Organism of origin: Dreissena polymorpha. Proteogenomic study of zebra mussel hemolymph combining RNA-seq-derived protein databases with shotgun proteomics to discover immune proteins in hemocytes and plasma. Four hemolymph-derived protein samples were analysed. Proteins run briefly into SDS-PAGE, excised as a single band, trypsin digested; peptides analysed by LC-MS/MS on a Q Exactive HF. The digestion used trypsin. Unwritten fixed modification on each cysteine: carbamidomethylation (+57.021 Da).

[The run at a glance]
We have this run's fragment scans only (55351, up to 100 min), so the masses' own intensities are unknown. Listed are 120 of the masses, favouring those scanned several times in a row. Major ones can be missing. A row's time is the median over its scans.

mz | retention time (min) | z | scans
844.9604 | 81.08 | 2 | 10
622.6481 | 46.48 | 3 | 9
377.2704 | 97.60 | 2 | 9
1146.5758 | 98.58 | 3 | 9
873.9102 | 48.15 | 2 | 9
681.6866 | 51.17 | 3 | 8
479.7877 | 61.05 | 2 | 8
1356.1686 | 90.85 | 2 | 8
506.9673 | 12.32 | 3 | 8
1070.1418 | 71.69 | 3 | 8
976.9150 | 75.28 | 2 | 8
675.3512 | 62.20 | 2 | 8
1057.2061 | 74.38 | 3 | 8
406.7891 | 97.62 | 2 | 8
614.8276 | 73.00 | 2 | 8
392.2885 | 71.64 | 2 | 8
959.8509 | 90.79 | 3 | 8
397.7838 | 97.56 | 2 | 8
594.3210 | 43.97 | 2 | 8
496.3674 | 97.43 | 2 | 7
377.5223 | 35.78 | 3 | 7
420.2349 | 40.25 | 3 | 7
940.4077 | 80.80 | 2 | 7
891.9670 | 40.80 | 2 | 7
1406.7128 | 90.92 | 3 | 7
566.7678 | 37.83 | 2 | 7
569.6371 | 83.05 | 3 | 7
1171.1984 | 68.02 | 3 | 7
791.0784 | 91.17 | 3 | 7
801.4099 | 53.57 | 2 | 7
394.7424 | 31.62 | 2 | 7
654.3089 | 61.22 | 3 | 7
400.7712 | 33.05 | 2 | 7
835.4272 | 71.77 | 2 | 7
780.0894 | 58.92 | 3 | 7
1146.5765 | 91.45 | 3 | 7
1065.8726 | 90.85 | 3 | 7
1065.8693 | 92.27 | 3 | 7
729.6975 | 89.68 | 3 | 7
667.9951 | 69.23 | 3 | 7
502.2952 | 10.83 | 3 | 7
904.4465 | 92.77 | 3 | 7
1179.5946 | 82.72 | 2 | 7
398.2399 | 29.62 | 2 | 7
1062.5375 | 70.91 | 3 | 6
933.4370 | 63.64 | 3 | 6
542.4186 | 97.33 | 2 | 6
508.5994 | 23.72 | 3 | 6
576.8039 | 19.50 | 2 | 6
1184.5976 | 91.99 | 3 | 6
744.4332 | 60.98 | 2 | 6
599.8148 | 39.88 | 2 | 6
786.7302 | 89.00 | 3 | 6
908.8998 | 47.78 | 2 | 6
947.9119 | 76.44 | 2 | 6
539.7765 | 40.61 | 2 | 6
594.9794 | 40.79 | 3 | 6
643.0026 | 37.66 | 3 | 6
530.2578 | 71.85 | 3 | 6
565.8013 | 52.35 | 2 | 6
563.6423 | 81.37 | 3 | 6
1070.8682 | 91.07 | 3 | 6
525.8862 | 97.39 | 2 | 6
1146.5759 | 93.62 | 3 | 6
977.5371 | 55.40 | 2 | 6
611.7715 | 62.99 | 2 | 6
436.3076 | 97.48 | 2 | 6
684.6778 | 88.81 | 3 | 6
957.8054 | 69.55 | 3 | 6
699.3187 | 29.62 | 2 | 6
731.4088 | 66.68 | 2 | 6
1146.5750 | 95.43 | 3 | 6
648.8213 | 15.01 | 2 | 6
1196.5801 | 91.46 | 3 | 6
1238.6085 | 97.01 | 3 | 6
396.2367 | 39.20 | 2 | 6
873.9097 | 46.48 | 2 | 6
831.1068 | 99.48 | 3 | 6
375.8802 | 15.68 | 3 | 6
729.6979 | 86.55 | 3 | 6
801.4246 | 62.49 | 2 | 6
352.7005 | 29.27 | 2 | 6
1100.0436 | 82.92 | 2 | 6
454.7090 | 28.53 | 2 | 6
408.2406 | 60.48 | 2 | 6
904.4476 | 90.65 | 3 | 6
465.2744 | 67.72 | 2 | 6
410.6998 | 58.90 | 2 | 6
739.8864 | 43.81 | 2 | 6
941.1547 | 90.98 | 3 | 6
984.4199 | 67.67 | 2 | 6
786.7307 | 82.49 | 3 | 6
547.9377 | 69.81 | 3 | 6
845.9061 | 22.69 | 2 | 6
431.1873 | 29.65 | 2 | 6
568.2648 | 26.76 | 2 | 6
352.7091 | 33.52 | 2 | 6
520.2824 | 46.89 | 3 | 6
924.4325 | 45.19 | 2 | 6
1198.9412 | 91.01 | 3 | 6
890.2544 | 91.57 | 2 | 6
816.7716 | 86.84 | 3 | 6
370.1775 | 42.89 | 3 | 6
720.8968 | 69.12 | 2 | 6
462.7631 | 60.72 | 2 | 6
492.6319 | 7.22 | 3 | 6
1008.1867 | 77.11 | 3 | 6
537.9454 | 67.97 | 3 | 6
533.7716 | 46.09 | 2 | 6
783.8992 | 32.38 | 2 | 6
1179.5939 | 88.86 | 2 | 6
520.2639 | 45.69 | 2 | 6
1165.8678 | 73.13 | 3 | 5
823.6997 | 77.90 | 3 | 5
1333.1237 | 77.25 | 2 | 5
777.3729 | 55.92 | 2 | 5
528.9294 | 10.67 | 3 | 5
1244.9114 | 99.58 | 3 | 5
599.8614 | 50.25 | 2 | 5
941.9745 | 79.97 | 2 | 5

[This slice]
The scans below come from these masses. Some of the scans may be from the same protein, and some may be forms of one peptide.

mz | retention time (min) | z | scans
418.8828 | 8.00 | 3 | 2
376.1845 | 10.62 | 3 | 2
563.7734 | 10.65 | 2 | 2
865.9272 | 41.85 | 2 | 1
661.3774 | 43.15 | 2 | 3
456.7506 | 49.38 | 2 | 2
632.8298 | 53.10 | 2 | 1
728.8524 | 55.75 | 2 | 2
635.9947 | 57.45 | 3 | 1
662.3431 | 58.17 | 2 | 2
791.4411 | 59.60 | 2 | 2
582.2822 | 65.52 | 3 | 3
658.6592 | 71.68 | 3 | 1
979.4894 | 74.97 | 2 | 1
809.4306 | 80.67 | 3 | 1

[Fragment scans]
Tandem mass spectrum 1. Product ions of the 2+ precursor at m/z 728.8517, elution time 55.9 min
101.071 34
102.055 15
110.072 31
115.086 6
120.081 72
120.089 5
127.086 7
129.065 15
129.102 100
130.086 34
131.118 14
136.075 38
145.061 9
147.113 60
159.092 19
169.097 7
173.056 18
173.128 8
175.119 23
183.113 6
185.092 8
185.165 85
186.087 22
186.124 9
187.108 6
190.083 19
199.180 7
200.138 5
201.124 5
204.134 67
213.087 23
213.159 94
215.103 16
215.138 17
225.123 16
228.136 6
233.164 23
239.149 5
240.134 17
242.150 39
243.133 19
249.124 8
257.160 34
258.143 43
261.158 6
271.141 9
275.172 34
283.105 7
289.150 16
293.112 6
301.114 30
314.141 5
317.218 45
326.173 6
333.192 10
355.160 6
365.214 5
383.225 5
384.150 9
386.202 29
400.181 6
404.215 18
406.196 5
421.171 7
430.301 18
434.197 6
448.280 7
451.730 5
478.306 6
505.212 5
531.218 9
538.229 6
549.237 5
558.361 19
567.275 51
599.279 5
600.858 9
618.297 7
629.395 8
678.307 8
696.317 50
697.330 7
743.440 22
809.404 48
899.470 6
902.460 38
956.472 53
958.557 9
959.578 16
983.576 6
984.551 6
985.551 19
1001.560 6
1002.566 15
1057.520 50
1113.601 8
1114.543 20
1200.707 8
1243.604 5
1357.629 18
Putative peptide: VN[Deamidated]GQTFLEYEQK
Confidence: high
Ions assigned: {"147.113": "y_1", "275.172": "y_2", "404.215": "y_3", "567.275": "y_4", "696.317": "y_5", "809.404": "y_6", "956.472": "y_7", "1057.520": "y_8", "1357.629": "y_11", "215.103": "b_2", "400.181": "b_4", "129.102": "y_1-H2O", "130.086": "y_1-NH3", "257.160": "y_2-H2O", "258.143": "y_2-NH3", "386.202": "y_3-H2O", "678.307": "y_5-H2O", "187.108": "a_2", "301.114": "internal N[Deamidated]GQ", "406.196": "internal LEY", "421.171": "internal YEQ", "101.071": "Imm-Q", "102.055": "Imm-E", "120.081": "Imm-F", "136.075": "Imm-Y"}

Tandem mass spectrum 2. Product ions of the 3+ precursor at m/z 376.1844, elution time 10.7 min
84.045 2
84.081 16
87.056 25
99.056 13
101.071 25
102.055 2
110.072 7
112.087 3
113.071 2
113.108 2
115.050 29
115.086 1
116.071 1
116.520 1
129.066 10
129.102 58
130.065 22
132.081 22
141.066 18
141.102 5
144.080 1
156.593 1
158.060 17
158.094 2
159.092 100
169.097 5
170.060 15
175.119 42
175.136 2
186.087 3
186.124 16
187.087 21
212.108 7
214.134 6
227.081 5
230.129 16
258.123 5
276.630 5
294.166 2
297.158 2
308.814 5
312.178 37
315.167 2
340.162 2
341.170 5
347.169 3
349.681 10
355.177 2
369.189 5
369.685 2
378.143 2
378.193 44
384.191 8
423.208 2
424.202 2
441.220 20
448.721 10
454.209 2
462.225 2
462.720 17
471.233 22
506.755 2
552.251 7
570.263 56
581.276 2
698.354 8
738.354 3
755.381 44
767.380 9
Putative peptide: GGAWGKEEHR
Confidence: high
Ions assigned: {"175.119": "y_1", "312.178": "y_2", "156.593": "y_2²⁺", "441.220": "y_3", "570.263": "y_4", "698.354": "y_5", "349.681": "y_5²⁺", "755.381": "y_6", "378.193": "y_6²⁺", "471.233": "y_7²⁺", "506.755": "y_8²⁺", "115.050": "b_2", "186.087": "b_3", "294.166": "y_2-H2O", "423.208": "y_3-H2O", "212.108": "y_3-H2O²⁺", "552.251": "y_4-H2O", "276.630": "y_4-H2O²⁺", "341.170": "y_5-NH3²⁺", "738.354": "y_6-NH3", "369.189": "y_6-H2O²⁺", "369.685": "y_6-NH3²⁺", "462.225": "y_7-H2O²⁺", "462.720": "y_7-NH3²⁺", "87.056": "a_2", "158.094": "a_3", "101.071": "internal GA-CO", "129.066": "internal GA", "186.124": "internal GK", "230.129": "internal AW-CO", "258.123": "internal AW", "297.158": "internal GKE-H2O", "315.167": "internal GKE", "84.045": "Imm-E-H2O", "84.081": "Imm-K-NH3", "102.055": "Imm-E", "110.072": "Imm-H", "112.087": "Imm-R-NH3", "159.092": "Imm-W"}

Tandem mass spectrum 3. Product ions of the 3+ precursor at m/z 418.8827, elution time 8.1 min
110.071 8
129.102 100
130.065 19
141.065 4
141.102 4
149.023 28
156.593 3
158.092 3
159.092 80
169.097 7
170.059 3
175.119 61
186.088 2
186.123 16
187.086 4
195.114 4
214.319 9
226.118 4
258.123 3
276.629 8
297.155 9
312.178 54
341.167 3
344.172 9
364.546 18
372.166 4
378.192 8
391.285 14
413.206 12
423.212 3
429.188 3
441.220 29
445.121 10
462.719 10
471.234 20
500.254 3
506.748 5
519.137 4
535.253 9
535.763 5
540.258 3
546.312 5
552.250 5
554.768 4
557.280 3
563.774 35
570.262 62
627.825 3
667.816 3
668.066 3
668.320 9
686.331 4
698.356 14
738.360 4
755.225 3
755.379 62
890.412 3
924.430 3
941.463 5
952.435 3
Against scan 2, this peptide measures about 128.09 Da heavier. Shared peaks include that scan's y_2²⁺, y_3, y_4, y_5, y_6, y_6²⁺, y_7²⁺ and y_8²⁺.
Putative peptide: KGGAWGKEEHR
Confidence: high
Ions assigned: {"175.119": "y_1", "312.178": "y_2", "156.593": "y_2²⁺", "441.220": "y_3", "570.262": "y_4", "698.356": "y_5", "755.379": "y_6", "378.192": "y_6²⁺", "941.463": "y_7", "471.234": "y_7²⁺", "506.748": "y_8²⁺", "535.253": "y_9²⁺", "563.774": "y_10²⁺", "186.123": "b_2", "500.254": "b_5", "557.280": "b_6", "158.092": "y_1-NH3", "423.212": "y_3-H2O", "552.250": "y_4-H2O", "276.629": "y_4-H2O²⁺", "341.167": "y_5-NH3²⁺", "738.360": "y_6-NH3", "924.430": "y_7-NH3", "462.719": "y_7-NH3²⁺", "554.768": "y_10-H2O²⁺", "169.097": "b_2-NH3", "226.118": "b_3-NH3", "297.155": "b_4-NH3", "540.258": "b_6-NH3", "413.206": "p-NH3³⁺", "186.088": "internal GGA", "258.123": "internal AW", "372.166": "internal GGAW", "110.071": "Imm-H", "159.092": "Imm-W"}

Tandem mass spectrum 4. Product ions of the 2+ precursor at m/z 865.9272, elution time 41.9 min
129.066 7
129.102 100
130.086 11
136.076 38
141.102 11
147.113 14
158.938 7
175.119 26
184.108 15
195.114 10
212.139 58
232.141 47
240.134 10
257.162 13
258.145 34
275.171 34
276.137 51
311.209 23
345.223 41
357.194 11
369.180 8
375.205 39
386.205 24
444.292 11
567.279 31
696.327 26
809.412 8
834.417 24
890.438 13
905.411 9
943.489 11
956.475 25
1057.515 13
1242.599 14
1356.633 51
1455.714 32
Compared with scan 1, this peptide measures about 274.15 Da heavier. Recurring here: that scan's y_1, y_2, y_4, y_5, y_6, y_7 and y_8.
Putative peptide: M[Oxidation]KVNGQTFLEYEQK
Confidence: high
Ions assigned: {"147.113": "y_1", "275.171": "y_2", "567.279": "y_4", "696.327": "y_5", "809.412": "y_6", "956.475": "y_7", "1057.515": "y_8", "1242.599": "y_10", "1356.633": "y_11", "1455.714": "y_12", "276.137": "b_2", "375.205": "b_3", "129.102": "y_1-H2O", "130.086": "y_1-NH3", "257.162": "y_2-H2O", "258.145": "y_2-NH3", "386.205": "y_3-H2O", "212.139": "b_2-CH4SO", "311.209": "b_3-CH4SO", "357.194": "b_3-H2O", "905.411": "b_8-NH3", "136.076": "Imm-Y"}

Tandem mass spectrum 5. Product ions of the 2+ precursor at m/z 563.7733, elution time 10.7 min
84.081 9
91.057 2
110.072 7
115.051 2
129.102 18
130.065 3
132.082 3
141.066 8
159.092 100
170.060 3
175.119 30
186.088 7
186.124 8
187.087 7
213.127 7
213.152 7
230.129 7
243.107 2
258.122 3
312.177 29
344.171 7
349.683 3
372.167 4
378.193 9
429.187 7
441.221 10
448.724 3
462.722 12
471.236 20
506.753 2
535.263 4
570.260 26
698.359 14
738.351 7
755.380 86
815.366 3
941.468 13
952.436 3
Same neutral mass as scan 2, in a different charge state and at about the same time. The peaks in common include scan 2's y_3, y_4, y_5, y_5²⁺, y_6, y_6²⁺, y_7²⁺ and y_8²⁺.
Putative peptide: GGAWGKEEHR
Confidence: high
Ions assigned: {"175.119": "y_1", "312.177": "y_2", "441.221": "y_3", "570.260": "y_4", "698.359": "y_5", "349.683": "y_5²⁺", "755.380": "y_6", "378.193": "y_6²⁺", "941.468": "y_7", "471.236": "y_7²⁺", "506.753": "y_8²⁺", "535.263": "y_9²⁺", "115.051": "b_2", "186.088": "b_3", "372.167": "b_4", "429.187": "b_5", "815.366": "b_8", "952.436": "b_9", "738.351": "y_6-NH3", "462.722": "y_7-NH3²⁺", "344.171": "a_4", "186.124": "internal GK", "230.129": "internal AW-CO", "258.122": "internal AW", "84.081": "Imm-K-NH3", "110.072": "Imm-H", "159.092": "Imm-W"}

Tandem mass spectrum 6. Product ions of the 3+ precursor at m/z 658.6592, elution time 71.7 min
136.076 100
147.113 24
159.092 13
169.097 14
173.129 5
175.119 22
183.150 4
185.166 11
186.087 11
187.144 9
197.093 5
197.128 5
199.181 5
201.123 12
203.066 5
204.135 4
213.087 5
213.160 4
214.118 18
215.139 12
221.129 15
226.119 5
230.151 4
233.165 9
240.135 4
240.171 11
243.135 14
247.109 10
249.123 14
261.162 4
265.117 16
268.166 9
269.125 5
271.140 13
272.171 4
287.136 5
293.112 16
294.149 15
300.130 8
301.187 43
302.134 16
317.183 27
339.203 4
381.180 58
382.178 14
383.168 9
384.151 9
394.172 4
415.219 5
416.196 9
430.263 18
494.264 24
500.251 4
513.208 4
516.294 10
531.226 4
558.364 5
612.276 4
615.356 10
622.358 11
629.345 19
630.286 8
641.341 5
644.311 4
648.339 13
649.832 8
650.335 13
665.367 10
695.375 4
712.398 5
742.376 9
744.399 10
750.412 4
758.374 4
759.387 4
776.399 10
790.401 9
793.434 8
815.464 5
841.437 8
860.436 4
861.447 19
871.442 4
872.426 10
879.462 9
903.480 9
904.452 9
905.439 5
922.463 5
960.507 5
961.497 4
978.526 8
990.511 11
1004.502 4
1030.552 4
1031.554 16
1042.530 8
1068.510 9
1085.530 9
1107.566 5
Putative peptide: VNGQTFLEYEQK[Carbamyl]LSM[Oxidation]K
Confidence: fairly high
Ions assigned: {"147.113": "y_1", "294.149": "y_2", "381.180": "y_3", "494.264": "y_4", "665.367": "y_5", "922.463": "y_7", "1085.530": "y_8", "214.118": "b_2", "271.140": "b_3", "500.251": "b_5", "230.151": "y_2-CH4SO", "317.183": "y_3-CH4SO", "430.263": "y_4-CH4SO", "648.339": "y_5-NH3", "776.399": "y_6-NH3", "904.452": "y_7-H2O", "905.439": "y_7-NH3", "1068.510": "y_8-NH3", "197.093": "b_2-NH3", "630.286": "b_6-NH3", "269.125": "internal GQT-H2O", "287.136": "internal GQT", "300.130": "internal NGQ", "136.076": "Imm-Y"}

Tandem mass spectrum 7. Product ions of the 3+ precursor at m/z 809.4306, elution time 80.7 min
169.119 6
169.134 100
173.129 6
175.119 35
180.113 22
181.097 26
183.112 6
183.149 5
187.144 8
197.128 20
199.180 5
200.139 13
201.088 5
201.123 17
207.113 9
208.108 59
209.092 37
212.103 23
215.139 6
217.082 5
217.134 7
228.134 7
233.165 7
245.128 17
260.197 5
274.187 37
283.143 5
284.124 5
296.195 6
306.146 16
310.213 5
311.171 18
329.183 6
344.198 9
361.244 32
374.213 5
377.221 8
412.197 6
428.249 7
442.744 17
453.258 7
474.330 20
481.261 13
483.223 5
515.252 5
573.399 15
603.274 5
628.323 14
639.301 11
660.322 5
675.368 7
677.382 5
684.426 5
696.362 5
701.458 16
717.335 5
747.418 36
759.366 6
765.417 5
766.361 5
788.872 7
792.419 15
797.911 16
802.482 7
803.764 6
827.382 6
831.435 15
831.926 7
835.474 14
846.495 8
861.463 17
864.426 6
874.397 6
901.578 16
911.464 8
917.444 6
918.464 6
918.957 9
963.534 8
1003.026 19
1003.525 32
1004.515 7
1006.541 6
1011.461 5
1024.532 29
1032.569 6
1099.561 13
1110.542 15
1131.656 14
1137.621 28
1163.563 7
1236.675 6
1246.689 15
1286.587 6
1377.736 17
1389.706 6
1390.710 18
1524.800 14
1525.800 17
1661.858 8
Putative peptide: QPPVPFVHFMDTESIQVITIK
Confidence: high
Ions assigned: {"260.197": "y_2", "361.244": "y_3", "474.330": "y_4", "573.399": "y_5", "701.458": "y_6", "901.578": "y_8", "1131.656": "y_10", "1246.689": "y_11", "1377.736": "y_12", "1524.800": "y_13", "1661.858": "y_14", "831.435": "y_14²⁺", "1003.026": "y_17²⁺", "684.426": "y_6-NH3", "208.108": "b_2-H2O", "209.092": "b_2-NH3", "306.146": "b_3-NH3", "747.418": "b_7-H2O", "442.744": "b_8-H2O²⁺", "1163.563": "b_10-NH3", "1024.532": "b_18-H2O²⁺", "803.764": "p-NH3³⁺", "311.171": "internal SIQ-H2O", "329.183": "internal SIQ", "344.198": "internal VPF", "428.249": "internal SIQV", "628.323": "internal PFVHF", "677.382": "internal PVPFVH", "759.366": "internal PFVHFM", "1003.525": "y_17²⁺ iso1", "1525.800": "y_13 iso1"}

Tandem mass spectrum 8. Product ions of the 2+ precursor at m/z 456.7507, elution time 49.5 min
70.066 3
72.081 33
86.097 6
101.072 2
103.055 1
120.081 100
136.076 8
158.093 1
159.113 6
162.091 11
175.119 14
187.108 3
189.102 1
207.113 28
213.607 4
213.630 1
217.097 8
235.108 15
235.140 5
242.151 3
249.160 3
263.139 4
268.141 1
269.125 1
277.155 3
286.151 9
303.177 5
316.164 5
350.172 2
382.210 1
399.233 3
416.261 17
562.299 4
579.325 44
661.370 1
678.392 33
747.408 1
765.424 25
Putative peptide: FSVYLQR
Confidence: high
Ions assigned: {"175.119": "y_1", "303.177": "y_2", "416.261": "y_3", "579.325": "y_4", "678.392": "y_5", "765.424": "y_6", "235.108": "b_2", "158.093": "y_1-NH3", "286.151": "y_2-NH3", "399.233": "y_3-NH3", "562.299": "y_4-NH3", "661.370": "y_5-NH3", "747.408": "y_6-H2O", "217.097": "b_2-H2O", "316.164": "b_3-H2O", "207.113": "a_2", "159.113": "internal SV-CO", "187.108": "internal SV", "242.151": "internal LQ", "249.160": "internal YL-CO", "263.139": "internal VY", "277.155": "internal YL", "350.172": "internal SVY", "72.081": "Imm-V", "86.097": "Imm-L/I", "101.072": "Imm-Q", "120.081": "Imm-F", "136.076": "Imm-Y"}

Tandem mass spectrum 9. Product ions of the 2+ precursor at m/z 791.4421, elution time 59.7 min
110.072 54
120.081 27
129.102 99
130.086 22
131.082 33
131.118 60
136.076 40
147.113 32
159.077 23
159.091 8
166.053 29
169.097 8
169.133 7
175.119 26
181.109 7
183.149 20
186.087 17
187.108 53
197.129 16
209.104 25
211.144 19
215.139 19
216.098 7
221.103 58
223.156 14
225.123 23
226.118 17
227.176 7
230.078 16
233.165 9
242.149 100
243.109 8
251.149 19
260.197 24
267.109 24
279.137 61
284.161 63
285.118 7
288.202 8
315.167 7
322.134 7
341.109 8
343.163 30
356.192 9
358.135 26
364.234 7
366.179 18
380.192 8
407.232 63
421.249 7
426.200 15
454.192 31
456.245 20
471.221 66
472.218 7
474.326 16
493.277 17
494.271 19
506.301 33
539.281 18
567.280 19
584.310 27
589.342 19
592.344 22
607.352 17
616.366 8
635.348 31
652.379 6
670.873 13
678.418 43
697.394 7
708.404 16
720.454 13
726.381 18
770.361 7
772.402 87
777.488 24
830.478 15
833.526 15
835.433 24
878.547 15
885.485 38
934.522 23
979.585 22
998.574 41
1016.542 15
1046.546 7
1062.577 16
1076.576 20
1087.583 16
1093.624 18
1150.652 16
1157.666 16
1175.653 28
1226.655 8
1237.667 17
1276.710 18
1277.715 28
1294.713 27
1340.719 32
Putative peptide: IQNDILIHEVKLM[Oxidation]
Confidence: fairly high
Ions assigned: {"166.053": "y_1", "279.137": "y_2", "407.232": "y_3", "506.301": "y_4", "635.348": "y_5", "772.402": "y_6", "885.485": "y_7", "998.574": "y_8", "1340.719": "y_11", "670.873": "y_11²⁺", "242.149": "b_2", "356.192": "b_3", "471.221": "b_4", "584.310": "b_5", "697.394": "b_6", "1076.576": "b_9", "1175.653": "b_10", "652.379": "b_11²⁺", "215.139": "y_2-CH4SO", "708.404": "y_6-CH4SO", "1093.624": "y_9-H2O", "726.381": "y_12-NH3²⁺", "225.123": "b_2-NH3", "454.192": "b_4-NH3", "567.280": "b_5-NH3", "343.163": "internal NDI", "358.135": "internal QND", "364.234": "internal LIH", "366.179": "internal HEV", "380.192": "internal IHE", "456.245": "internal NDIL", "493.277": "internal LIHE", "494.271": "internal HEVK", "110.072": "Imm-H"}

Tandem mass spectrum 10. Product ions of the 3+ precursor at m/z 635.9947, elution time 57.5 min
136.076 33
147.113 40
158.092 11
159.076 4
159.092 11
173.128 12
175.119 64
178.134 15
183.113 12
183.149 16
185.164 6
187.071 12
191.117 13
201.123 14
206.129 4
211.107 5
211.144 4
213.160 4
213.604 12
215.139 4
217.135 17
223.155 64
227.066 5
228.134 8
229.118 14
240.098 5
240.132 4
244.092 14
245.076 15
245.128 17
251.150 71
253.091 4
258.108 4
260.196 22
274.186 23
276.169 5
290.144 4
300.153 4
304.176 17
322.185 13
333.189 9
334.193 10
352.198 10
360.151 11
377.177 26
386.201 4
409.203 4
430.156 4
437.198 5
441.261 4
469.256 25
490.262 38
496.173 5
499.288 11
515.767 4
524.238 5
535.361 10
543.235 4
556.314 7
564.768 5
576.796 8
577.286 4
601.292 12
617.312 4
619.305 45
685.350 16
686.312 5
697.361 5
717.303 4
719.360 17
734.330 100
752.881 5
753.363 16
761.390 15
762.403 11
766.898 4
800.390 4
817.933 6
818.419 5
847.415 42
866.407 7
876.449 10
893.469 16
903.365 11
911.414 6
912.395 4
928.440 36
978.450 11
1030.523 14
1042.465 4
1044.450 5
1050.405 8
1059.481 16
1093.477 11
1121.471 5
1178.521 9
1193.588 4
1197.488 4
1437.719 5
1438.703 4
Putative peptide: HLAFPFYHDQDFKIK
Confidence: high
Ions assigned: {"147.113": "y_1", "260.196": "y_2", "535.361": "y_4", "893.469": "y_7", "1030.523": "y_8", "515.767": "y_8²⁺", "1193.588": "y_9", "1437.719": "y_11", "719.360": "y_11²⁺", "251.150": "b_2", "322.185": "b_3", "469.256": "b_4", "876.449": "b_7", "564.768": "b_9²⁺", "686.312": "b_11²⁺", "304.176": "b_3-H2O", "223.155": "a_2", "441.261": "a_4", "136.076": "Imm-Y"}
Another precursor seems to contribute: KQELGEQDMIDELSDR [z=3] - y_1 175.119, y_2 290.144, y_3 377.177, b_3 386.201, y_4 490.262, b_4 499.288, y_5 619.305, b_6 685.350, y_6 734.330, y_7 847.415, b_8 928.440, y_8 978.450, b_9 1059.481, y_9 1093.477

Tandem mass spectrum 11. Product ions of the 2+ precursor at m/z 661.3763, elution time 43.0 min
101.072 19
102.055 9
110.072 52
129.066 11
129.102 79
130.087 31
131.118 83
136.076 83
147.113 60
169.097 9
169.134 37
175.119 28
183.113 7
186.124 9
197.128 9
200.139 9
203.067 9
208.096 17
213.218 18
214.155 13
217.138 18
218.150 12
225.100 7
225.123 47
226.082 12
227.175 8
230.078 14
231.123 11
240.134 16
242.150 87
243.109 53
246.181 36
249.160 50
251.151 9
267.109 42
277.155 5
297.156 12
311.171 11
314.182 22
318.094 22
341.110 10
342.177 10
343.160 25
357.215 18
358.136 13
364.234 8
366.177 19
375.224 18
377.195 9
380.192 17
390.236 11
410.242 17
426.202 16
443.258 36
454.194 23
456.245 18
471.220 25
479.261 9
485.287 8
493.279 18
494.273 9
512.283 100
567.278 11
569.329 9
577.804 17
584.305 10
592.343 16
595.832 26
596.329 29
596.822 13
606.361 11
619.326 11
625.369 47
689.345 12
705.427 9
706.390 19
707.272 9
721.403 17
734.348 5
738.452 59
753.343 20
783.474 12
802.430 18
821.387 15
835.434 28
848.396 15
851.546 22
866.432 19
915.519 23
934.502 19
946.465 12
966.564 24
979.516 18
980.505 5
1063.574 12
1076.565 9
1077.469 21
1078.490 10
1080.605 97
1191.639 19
Compared with scan 9, the neutral mass is about 260.13 Da lighter. The peaks in common include that scan's b_2, b_4, b_5 and b_9. Moved by the same mass: scan 9's y_5 to 375.224 (y_3 here), y_6 to 512.283 (y_4 here), y_8 to 738.452 (y_6 here), y_11 to 1080.605 (y_9 here).
Putative peptide: IQNDILIHEVK
Confidence: high
Ions assigned: {"147.113": "y_1", "246.181": "y_2", "375.224": "y_3", "512.283": "y_4", "625.369": "y_5", "738.452": "y_6", "966.564": "y_8", "1080.605": "y_9", "242.150": "b_2", "471.220": "b_4", "584.305": "b_5", "1076.565": "b_9", "129.102": "y_1-H2O", "130.087": "y_1-NH3", "357.215": "y_3-H2O", "494.273": "y_4-H2O", "1063.574": "y_9-NH3", "1191.639": "y_10-NH3", "595.832": "y_10-H2O²⁺", "596.329": "y_10-NH3²⁺", "225.123": "b_2-NH3", "454.194": "b_4-NH3", "567.278": "b_5-NH3", "214.155": "a_2", "343.160": "internal NDI", "358.136": "internal QND", "364.234": "internal LIH", "366.177": "internal HEV", "380.192": "internal IHE", "456.245": "internal NDIL", "479.261": "internal IHEV", "493.279": "internal LIHE", "101.072": "Imm-Q", "102.055": "Imm-E", "110.072": "Imm-H"}

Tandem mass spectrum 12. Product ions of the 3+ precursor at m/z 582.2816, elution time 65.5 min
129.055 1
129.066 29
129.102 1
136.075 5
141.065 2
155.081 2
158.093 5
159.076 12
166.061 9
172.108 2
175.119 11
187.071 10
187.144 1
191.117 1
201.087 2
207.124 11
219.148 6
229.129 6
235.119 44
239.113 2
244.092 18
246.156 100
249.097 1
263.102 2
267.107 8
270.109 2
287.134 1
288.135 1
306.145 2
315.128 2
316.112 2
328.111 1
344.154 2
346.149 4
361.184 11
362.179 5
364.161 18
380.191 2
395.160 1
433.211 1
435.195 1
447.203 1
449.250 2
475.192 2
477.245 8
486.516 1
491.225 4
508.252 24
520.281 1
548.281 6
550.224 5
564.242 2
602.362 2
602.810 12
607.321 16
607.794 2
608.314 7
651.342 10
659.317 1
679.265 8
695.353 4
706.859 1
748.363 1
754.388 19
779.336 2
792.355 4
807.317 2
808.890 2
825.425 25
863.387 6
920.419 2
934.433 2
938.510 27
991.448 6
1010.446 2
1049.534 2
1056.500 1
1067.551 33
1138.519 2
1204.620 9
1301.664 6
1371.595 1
Putative peptide: GADAEPHEIAFVFDAR
Confidence: high
Ions assigned: {"175.119": "y_1", "246.156": "y_2", "361.184": "y_3", "508.252": "y_4", "607.321": "y_5", "754.388": "y_6", "825.425": "y_7", "938.510": "y_8", "1067.551": "y_9", "1204.620": "y_10", "602.810": "y_10²⁺", "1301.664": "y_11", "651.342": "y_11²⁺", "808.890": "y_14²⁺", "129.066": "b_2", "244.092": "b_3", "315.128": "b_4", "920.419": "b_9", "991.448": "b_10", "1138.519": "b_11", "158.093": "y_1-NH3", "229.129": "y_2-NH3", "344.154": "y_3-NH3", "491.225": "y_4-NH3", "1049.534": "y_9-H2O", "395.160": "b_8-H2O²⁺", "287.134": "a_4", "159.076": "internal AD-CO", "187.071": "internal AD", "201.087": "internal AE", "207.124": "internal PH-CO", "235.119": "internal PH", "239.113": "internal HE-CO", "249.097": "internal HE-H2O", "263.102": "internal FD", "267.107": "internal HE", "316.112": "internal DAE", "346.149": "internal EPH-H2O", "364.161": "internal EPH", "380.191": "internal HEI", "433.211": "internal VFDA", "477.245": "internal PHEI", "548.281": "internal PHEIA", "695.353": "internal PHEIAF"}

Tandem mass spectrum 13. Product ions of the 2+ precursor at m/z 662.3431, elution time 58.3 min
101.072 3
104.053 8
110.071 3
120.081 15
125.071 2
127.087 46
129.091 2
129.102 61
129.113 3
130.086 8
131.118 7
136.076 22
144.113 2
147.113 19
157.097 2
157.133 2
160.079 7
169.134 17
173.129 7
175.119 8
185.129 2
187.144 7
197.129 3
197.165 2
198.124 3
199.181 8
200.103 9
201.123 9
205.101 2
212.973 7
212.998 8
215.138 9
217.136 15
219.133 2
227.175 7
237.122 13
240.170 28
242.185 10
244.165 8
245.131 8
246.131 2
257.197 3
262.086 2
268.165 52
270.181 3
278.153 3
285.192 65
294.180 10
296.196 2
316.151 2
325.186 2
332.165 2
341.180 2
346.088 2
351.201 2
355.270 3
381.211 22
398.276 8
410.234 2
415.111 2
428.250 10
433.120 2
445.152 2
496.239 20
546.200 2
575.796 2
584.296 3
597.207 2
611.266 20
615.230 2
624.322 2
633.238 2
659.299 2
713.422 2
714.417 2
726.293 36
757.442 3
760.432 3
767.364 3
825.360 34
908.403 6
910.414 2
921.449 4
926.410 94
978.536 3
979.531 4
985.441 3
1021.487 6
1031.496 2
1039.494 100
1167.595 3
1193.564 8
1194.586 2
Putative peptide: IK[Carbamyl]ITVDDDSFK
Confidence: medium
Lower-ranked matches: [Carbamyl]-IKITVDDDSFK - very low
These differ only in where the modification sits.
Ions assigned (first sequence): {"147.113": "y_1", "294.180": "y_2", "381.211": "y_3", "496.239": "y_4", "611.266": "y_5", "726.293": "y_6", "825.360": "y_7", "926.410": "y_8", "1039.494": "y_9", "285.192": "b_2", "398.276": "b_3", "713.422": "b_6", "129.102": "y_1-H2O", "130.086": "y_1-NH3", "908.403": "y_8-H2O", "1021.487": "y_9-H2O", "1193.564": "y_10-NH3", "268.165": "b_2-NH3", "257.197": "a_2", "173.129": "internal TV-CO", "187.144": "internal IT-CO", "197.129": "internal IT-H2O", "201.123": "internal TV", "215.138": "internal IT", "316.151": "internal TVD", "346.088": "internal DDD", "433.120": "internal DDDS", "445.152": "internal VDDD", "120.081": "Imm-F"}

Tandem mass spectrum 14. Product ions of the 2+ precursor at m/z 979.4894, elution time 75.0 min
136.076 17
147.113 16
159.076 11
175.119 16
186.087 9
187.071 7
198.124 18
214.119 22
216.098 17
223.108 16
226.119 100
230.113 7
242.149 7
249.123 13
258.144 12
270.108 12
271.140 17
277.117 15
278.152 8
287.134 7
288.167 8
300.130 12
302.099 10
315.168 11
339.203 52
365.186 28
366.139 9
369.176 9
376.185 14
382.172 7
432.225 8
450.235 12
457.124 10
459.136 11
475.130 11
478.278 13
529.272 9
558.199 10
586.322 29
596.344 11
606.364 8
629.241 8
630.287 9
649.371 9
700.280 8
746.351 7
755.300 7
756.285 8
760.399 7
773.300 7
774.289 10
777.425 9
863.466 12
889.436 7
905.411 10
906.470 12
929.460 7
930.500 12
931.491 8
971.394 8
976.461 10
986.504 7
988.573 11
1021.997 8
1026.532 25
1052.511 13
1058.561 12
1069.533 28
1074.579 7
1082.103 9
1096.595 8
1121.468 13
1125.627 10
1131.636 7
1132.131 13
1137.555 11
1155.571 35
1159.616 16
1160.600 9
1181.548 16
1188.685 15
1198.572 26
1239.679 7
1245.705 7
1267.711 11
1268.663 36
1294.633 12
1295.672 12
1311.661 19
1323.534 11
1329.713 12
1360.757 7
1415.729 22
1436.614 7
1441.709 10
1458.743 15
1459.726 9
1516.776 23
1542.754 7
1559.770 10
Against scan 6, the neutral mass is about 15.99 Da lighter. The peaks in common include scan 6's b_2, b_3 and y_1. Shifted by that mass: scan 6's y_2 to 278.152, y_3 to 365.186, y_5 to 649.371, y_7 to 906.470, y_8 to 1069.533.
Putative peptide: VNGQTFLEYEQK[Carbamyl]LSMK
Confidence: fairly high
Ions assigned: {"147.113": "y_1", "278.152": "y_2", "365.186": "y_3", "649.371": "y_5", "777.425": "y_6", "906.470": "y_7", "1069.533": "y_8", "1198.572": "y_9", "1311.661": "y_10", "1458.743": "y_11", "1559.770": "y_12", "214.119": "b_2", "271.140": "b_3", "760.399": "b_7", "889.436": "b_8", "1052.511": "b_9", "1181.548": "b_10", "1294.633": "y_10-NH3", "1441.709": "y_11-NH3", "1542.754": "y_12-NH3", "382.172": "b_4-NH3", "630.287": "b_6-NH3", "287.134": "internal GQT", "300.130": "internal NGQ", "136.076": "Imm-Y"}

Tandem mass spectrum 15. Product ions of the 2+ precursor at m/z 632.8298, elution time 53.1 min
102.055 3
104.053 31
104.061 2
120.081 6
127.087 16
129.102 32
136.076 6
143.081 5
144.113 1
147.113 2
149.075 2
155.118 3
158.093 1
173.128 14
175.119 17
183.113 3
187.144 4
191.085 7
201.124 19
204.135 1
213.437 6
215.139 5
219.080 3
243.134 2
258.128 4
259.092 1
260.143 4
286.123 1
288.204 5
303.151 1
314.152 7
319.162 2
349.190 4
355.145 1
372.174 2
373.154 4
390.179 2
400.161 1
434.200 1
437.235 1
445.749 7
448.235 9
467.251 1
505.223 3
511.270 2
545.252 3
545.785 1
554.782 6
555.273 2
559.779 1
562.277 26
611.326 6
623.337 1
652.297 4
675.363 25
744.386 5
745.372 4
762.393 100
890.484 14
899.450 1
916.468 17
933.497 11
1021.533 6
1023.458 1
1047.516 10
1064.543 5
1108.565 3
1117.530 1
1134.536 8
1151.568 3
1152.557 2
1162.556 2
Putative peptide: LSMK[Carbamyl]SINCIR
Confidence: fairly high
Ions assigned: {"175.119": "y_1", "288.204": "y_2", "448.235": "y_3", "562.277": "y_4", "675.363": "y_5", "762.393": "y_6", "933.497": "y_7", "467.251": "y_7²⁺", "1064.543": "y_8", "1151.568": "y_9", "201.124": "b_2", "158.093": "y_1-NH3", "545.252": "y_4-NH3", "744.386": "y_6-H2O", "745.372": "y_6-NH3", "916.468": "y_7-NH3", "1047.516": "y_8-NH3", "1134.536": "y_9-NH3", "183.113": "b_2-H2O", "314.152": "b_3-H2O", "173.128": "a_2", "191.085": "internal SM-CO", "219.080": "internal SM", "303.151": "internal MK[Carbamyl]", "390.179": "internal SMK[Carbamyl]", "104.053": "Imm-M"}

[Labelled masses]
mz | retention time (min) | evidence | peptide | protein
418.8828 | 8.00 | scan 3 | KGGAWGKEEHR | Galectin (A0A9D4KST6)
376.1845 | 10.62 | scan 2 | GGAWGKEEHR | Galectin (A0A9D4KST6)
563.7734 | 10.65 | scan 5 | GGAWGKEEHR | Galectin (A0A9D4KST6)
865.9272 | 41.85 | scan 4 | M[Oxidation]KVNGQTFLEYEQK | Galectin (A0A9D4KST6)
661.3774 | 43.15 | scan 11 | IQNDILIHEVK | Galectin (A0A9D4KST6)
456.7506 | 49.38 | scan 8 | FSVYLQR | Galectin (A0A9D4KST6)
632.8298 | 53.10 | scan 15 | LSMK[Carbamyl]SINCIR | Galectin (A0A9D4KST6)
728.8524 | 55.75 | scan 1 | VN[Deamidated]GQTFLEYEQK | Galectin (A0A9D4KST6)
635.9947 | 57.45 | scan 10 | HLAFPFYHDQDFKIK | Galectin (A0A9D4KST6)
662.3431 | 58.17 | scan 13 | IK[Carbamyl]ITVDDDSFK (site uncertain) | Galectin (A0A9D4KST6)
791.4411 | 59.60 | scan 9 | IQNDILIHEVKLM[Oxidation] | Galectin (A0A9D4KST6)
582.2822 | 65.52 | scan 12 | GADAEPHEIAFVFDAR | Galectin (A0A9D4KST6)
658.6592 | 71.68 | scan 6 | VNGQTFLEYEQK[Carbamyl]LSM[Oxidation]K | Galectin (A0A9D4KST6)
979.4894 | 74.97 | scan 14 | VNGQTFLEYEQK[Carbamyl]LSMK | Galectin (A0A9D4KST6)
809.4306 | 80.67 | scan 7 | QPPVPFVHFMDTESIQVITIK | Galectin (A0A9D4KST6)

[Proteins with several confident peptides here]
- Scans 1, 2, 3, 4, 5, 6, 7, 8, 9, 10, 11, 12, 13, 14 and 15: 13 peptides of Galectin (DPMN_087444, A0A9D4KST6). These scans cover residues 7-27, 37-59 and 75-146 of its 146 residues.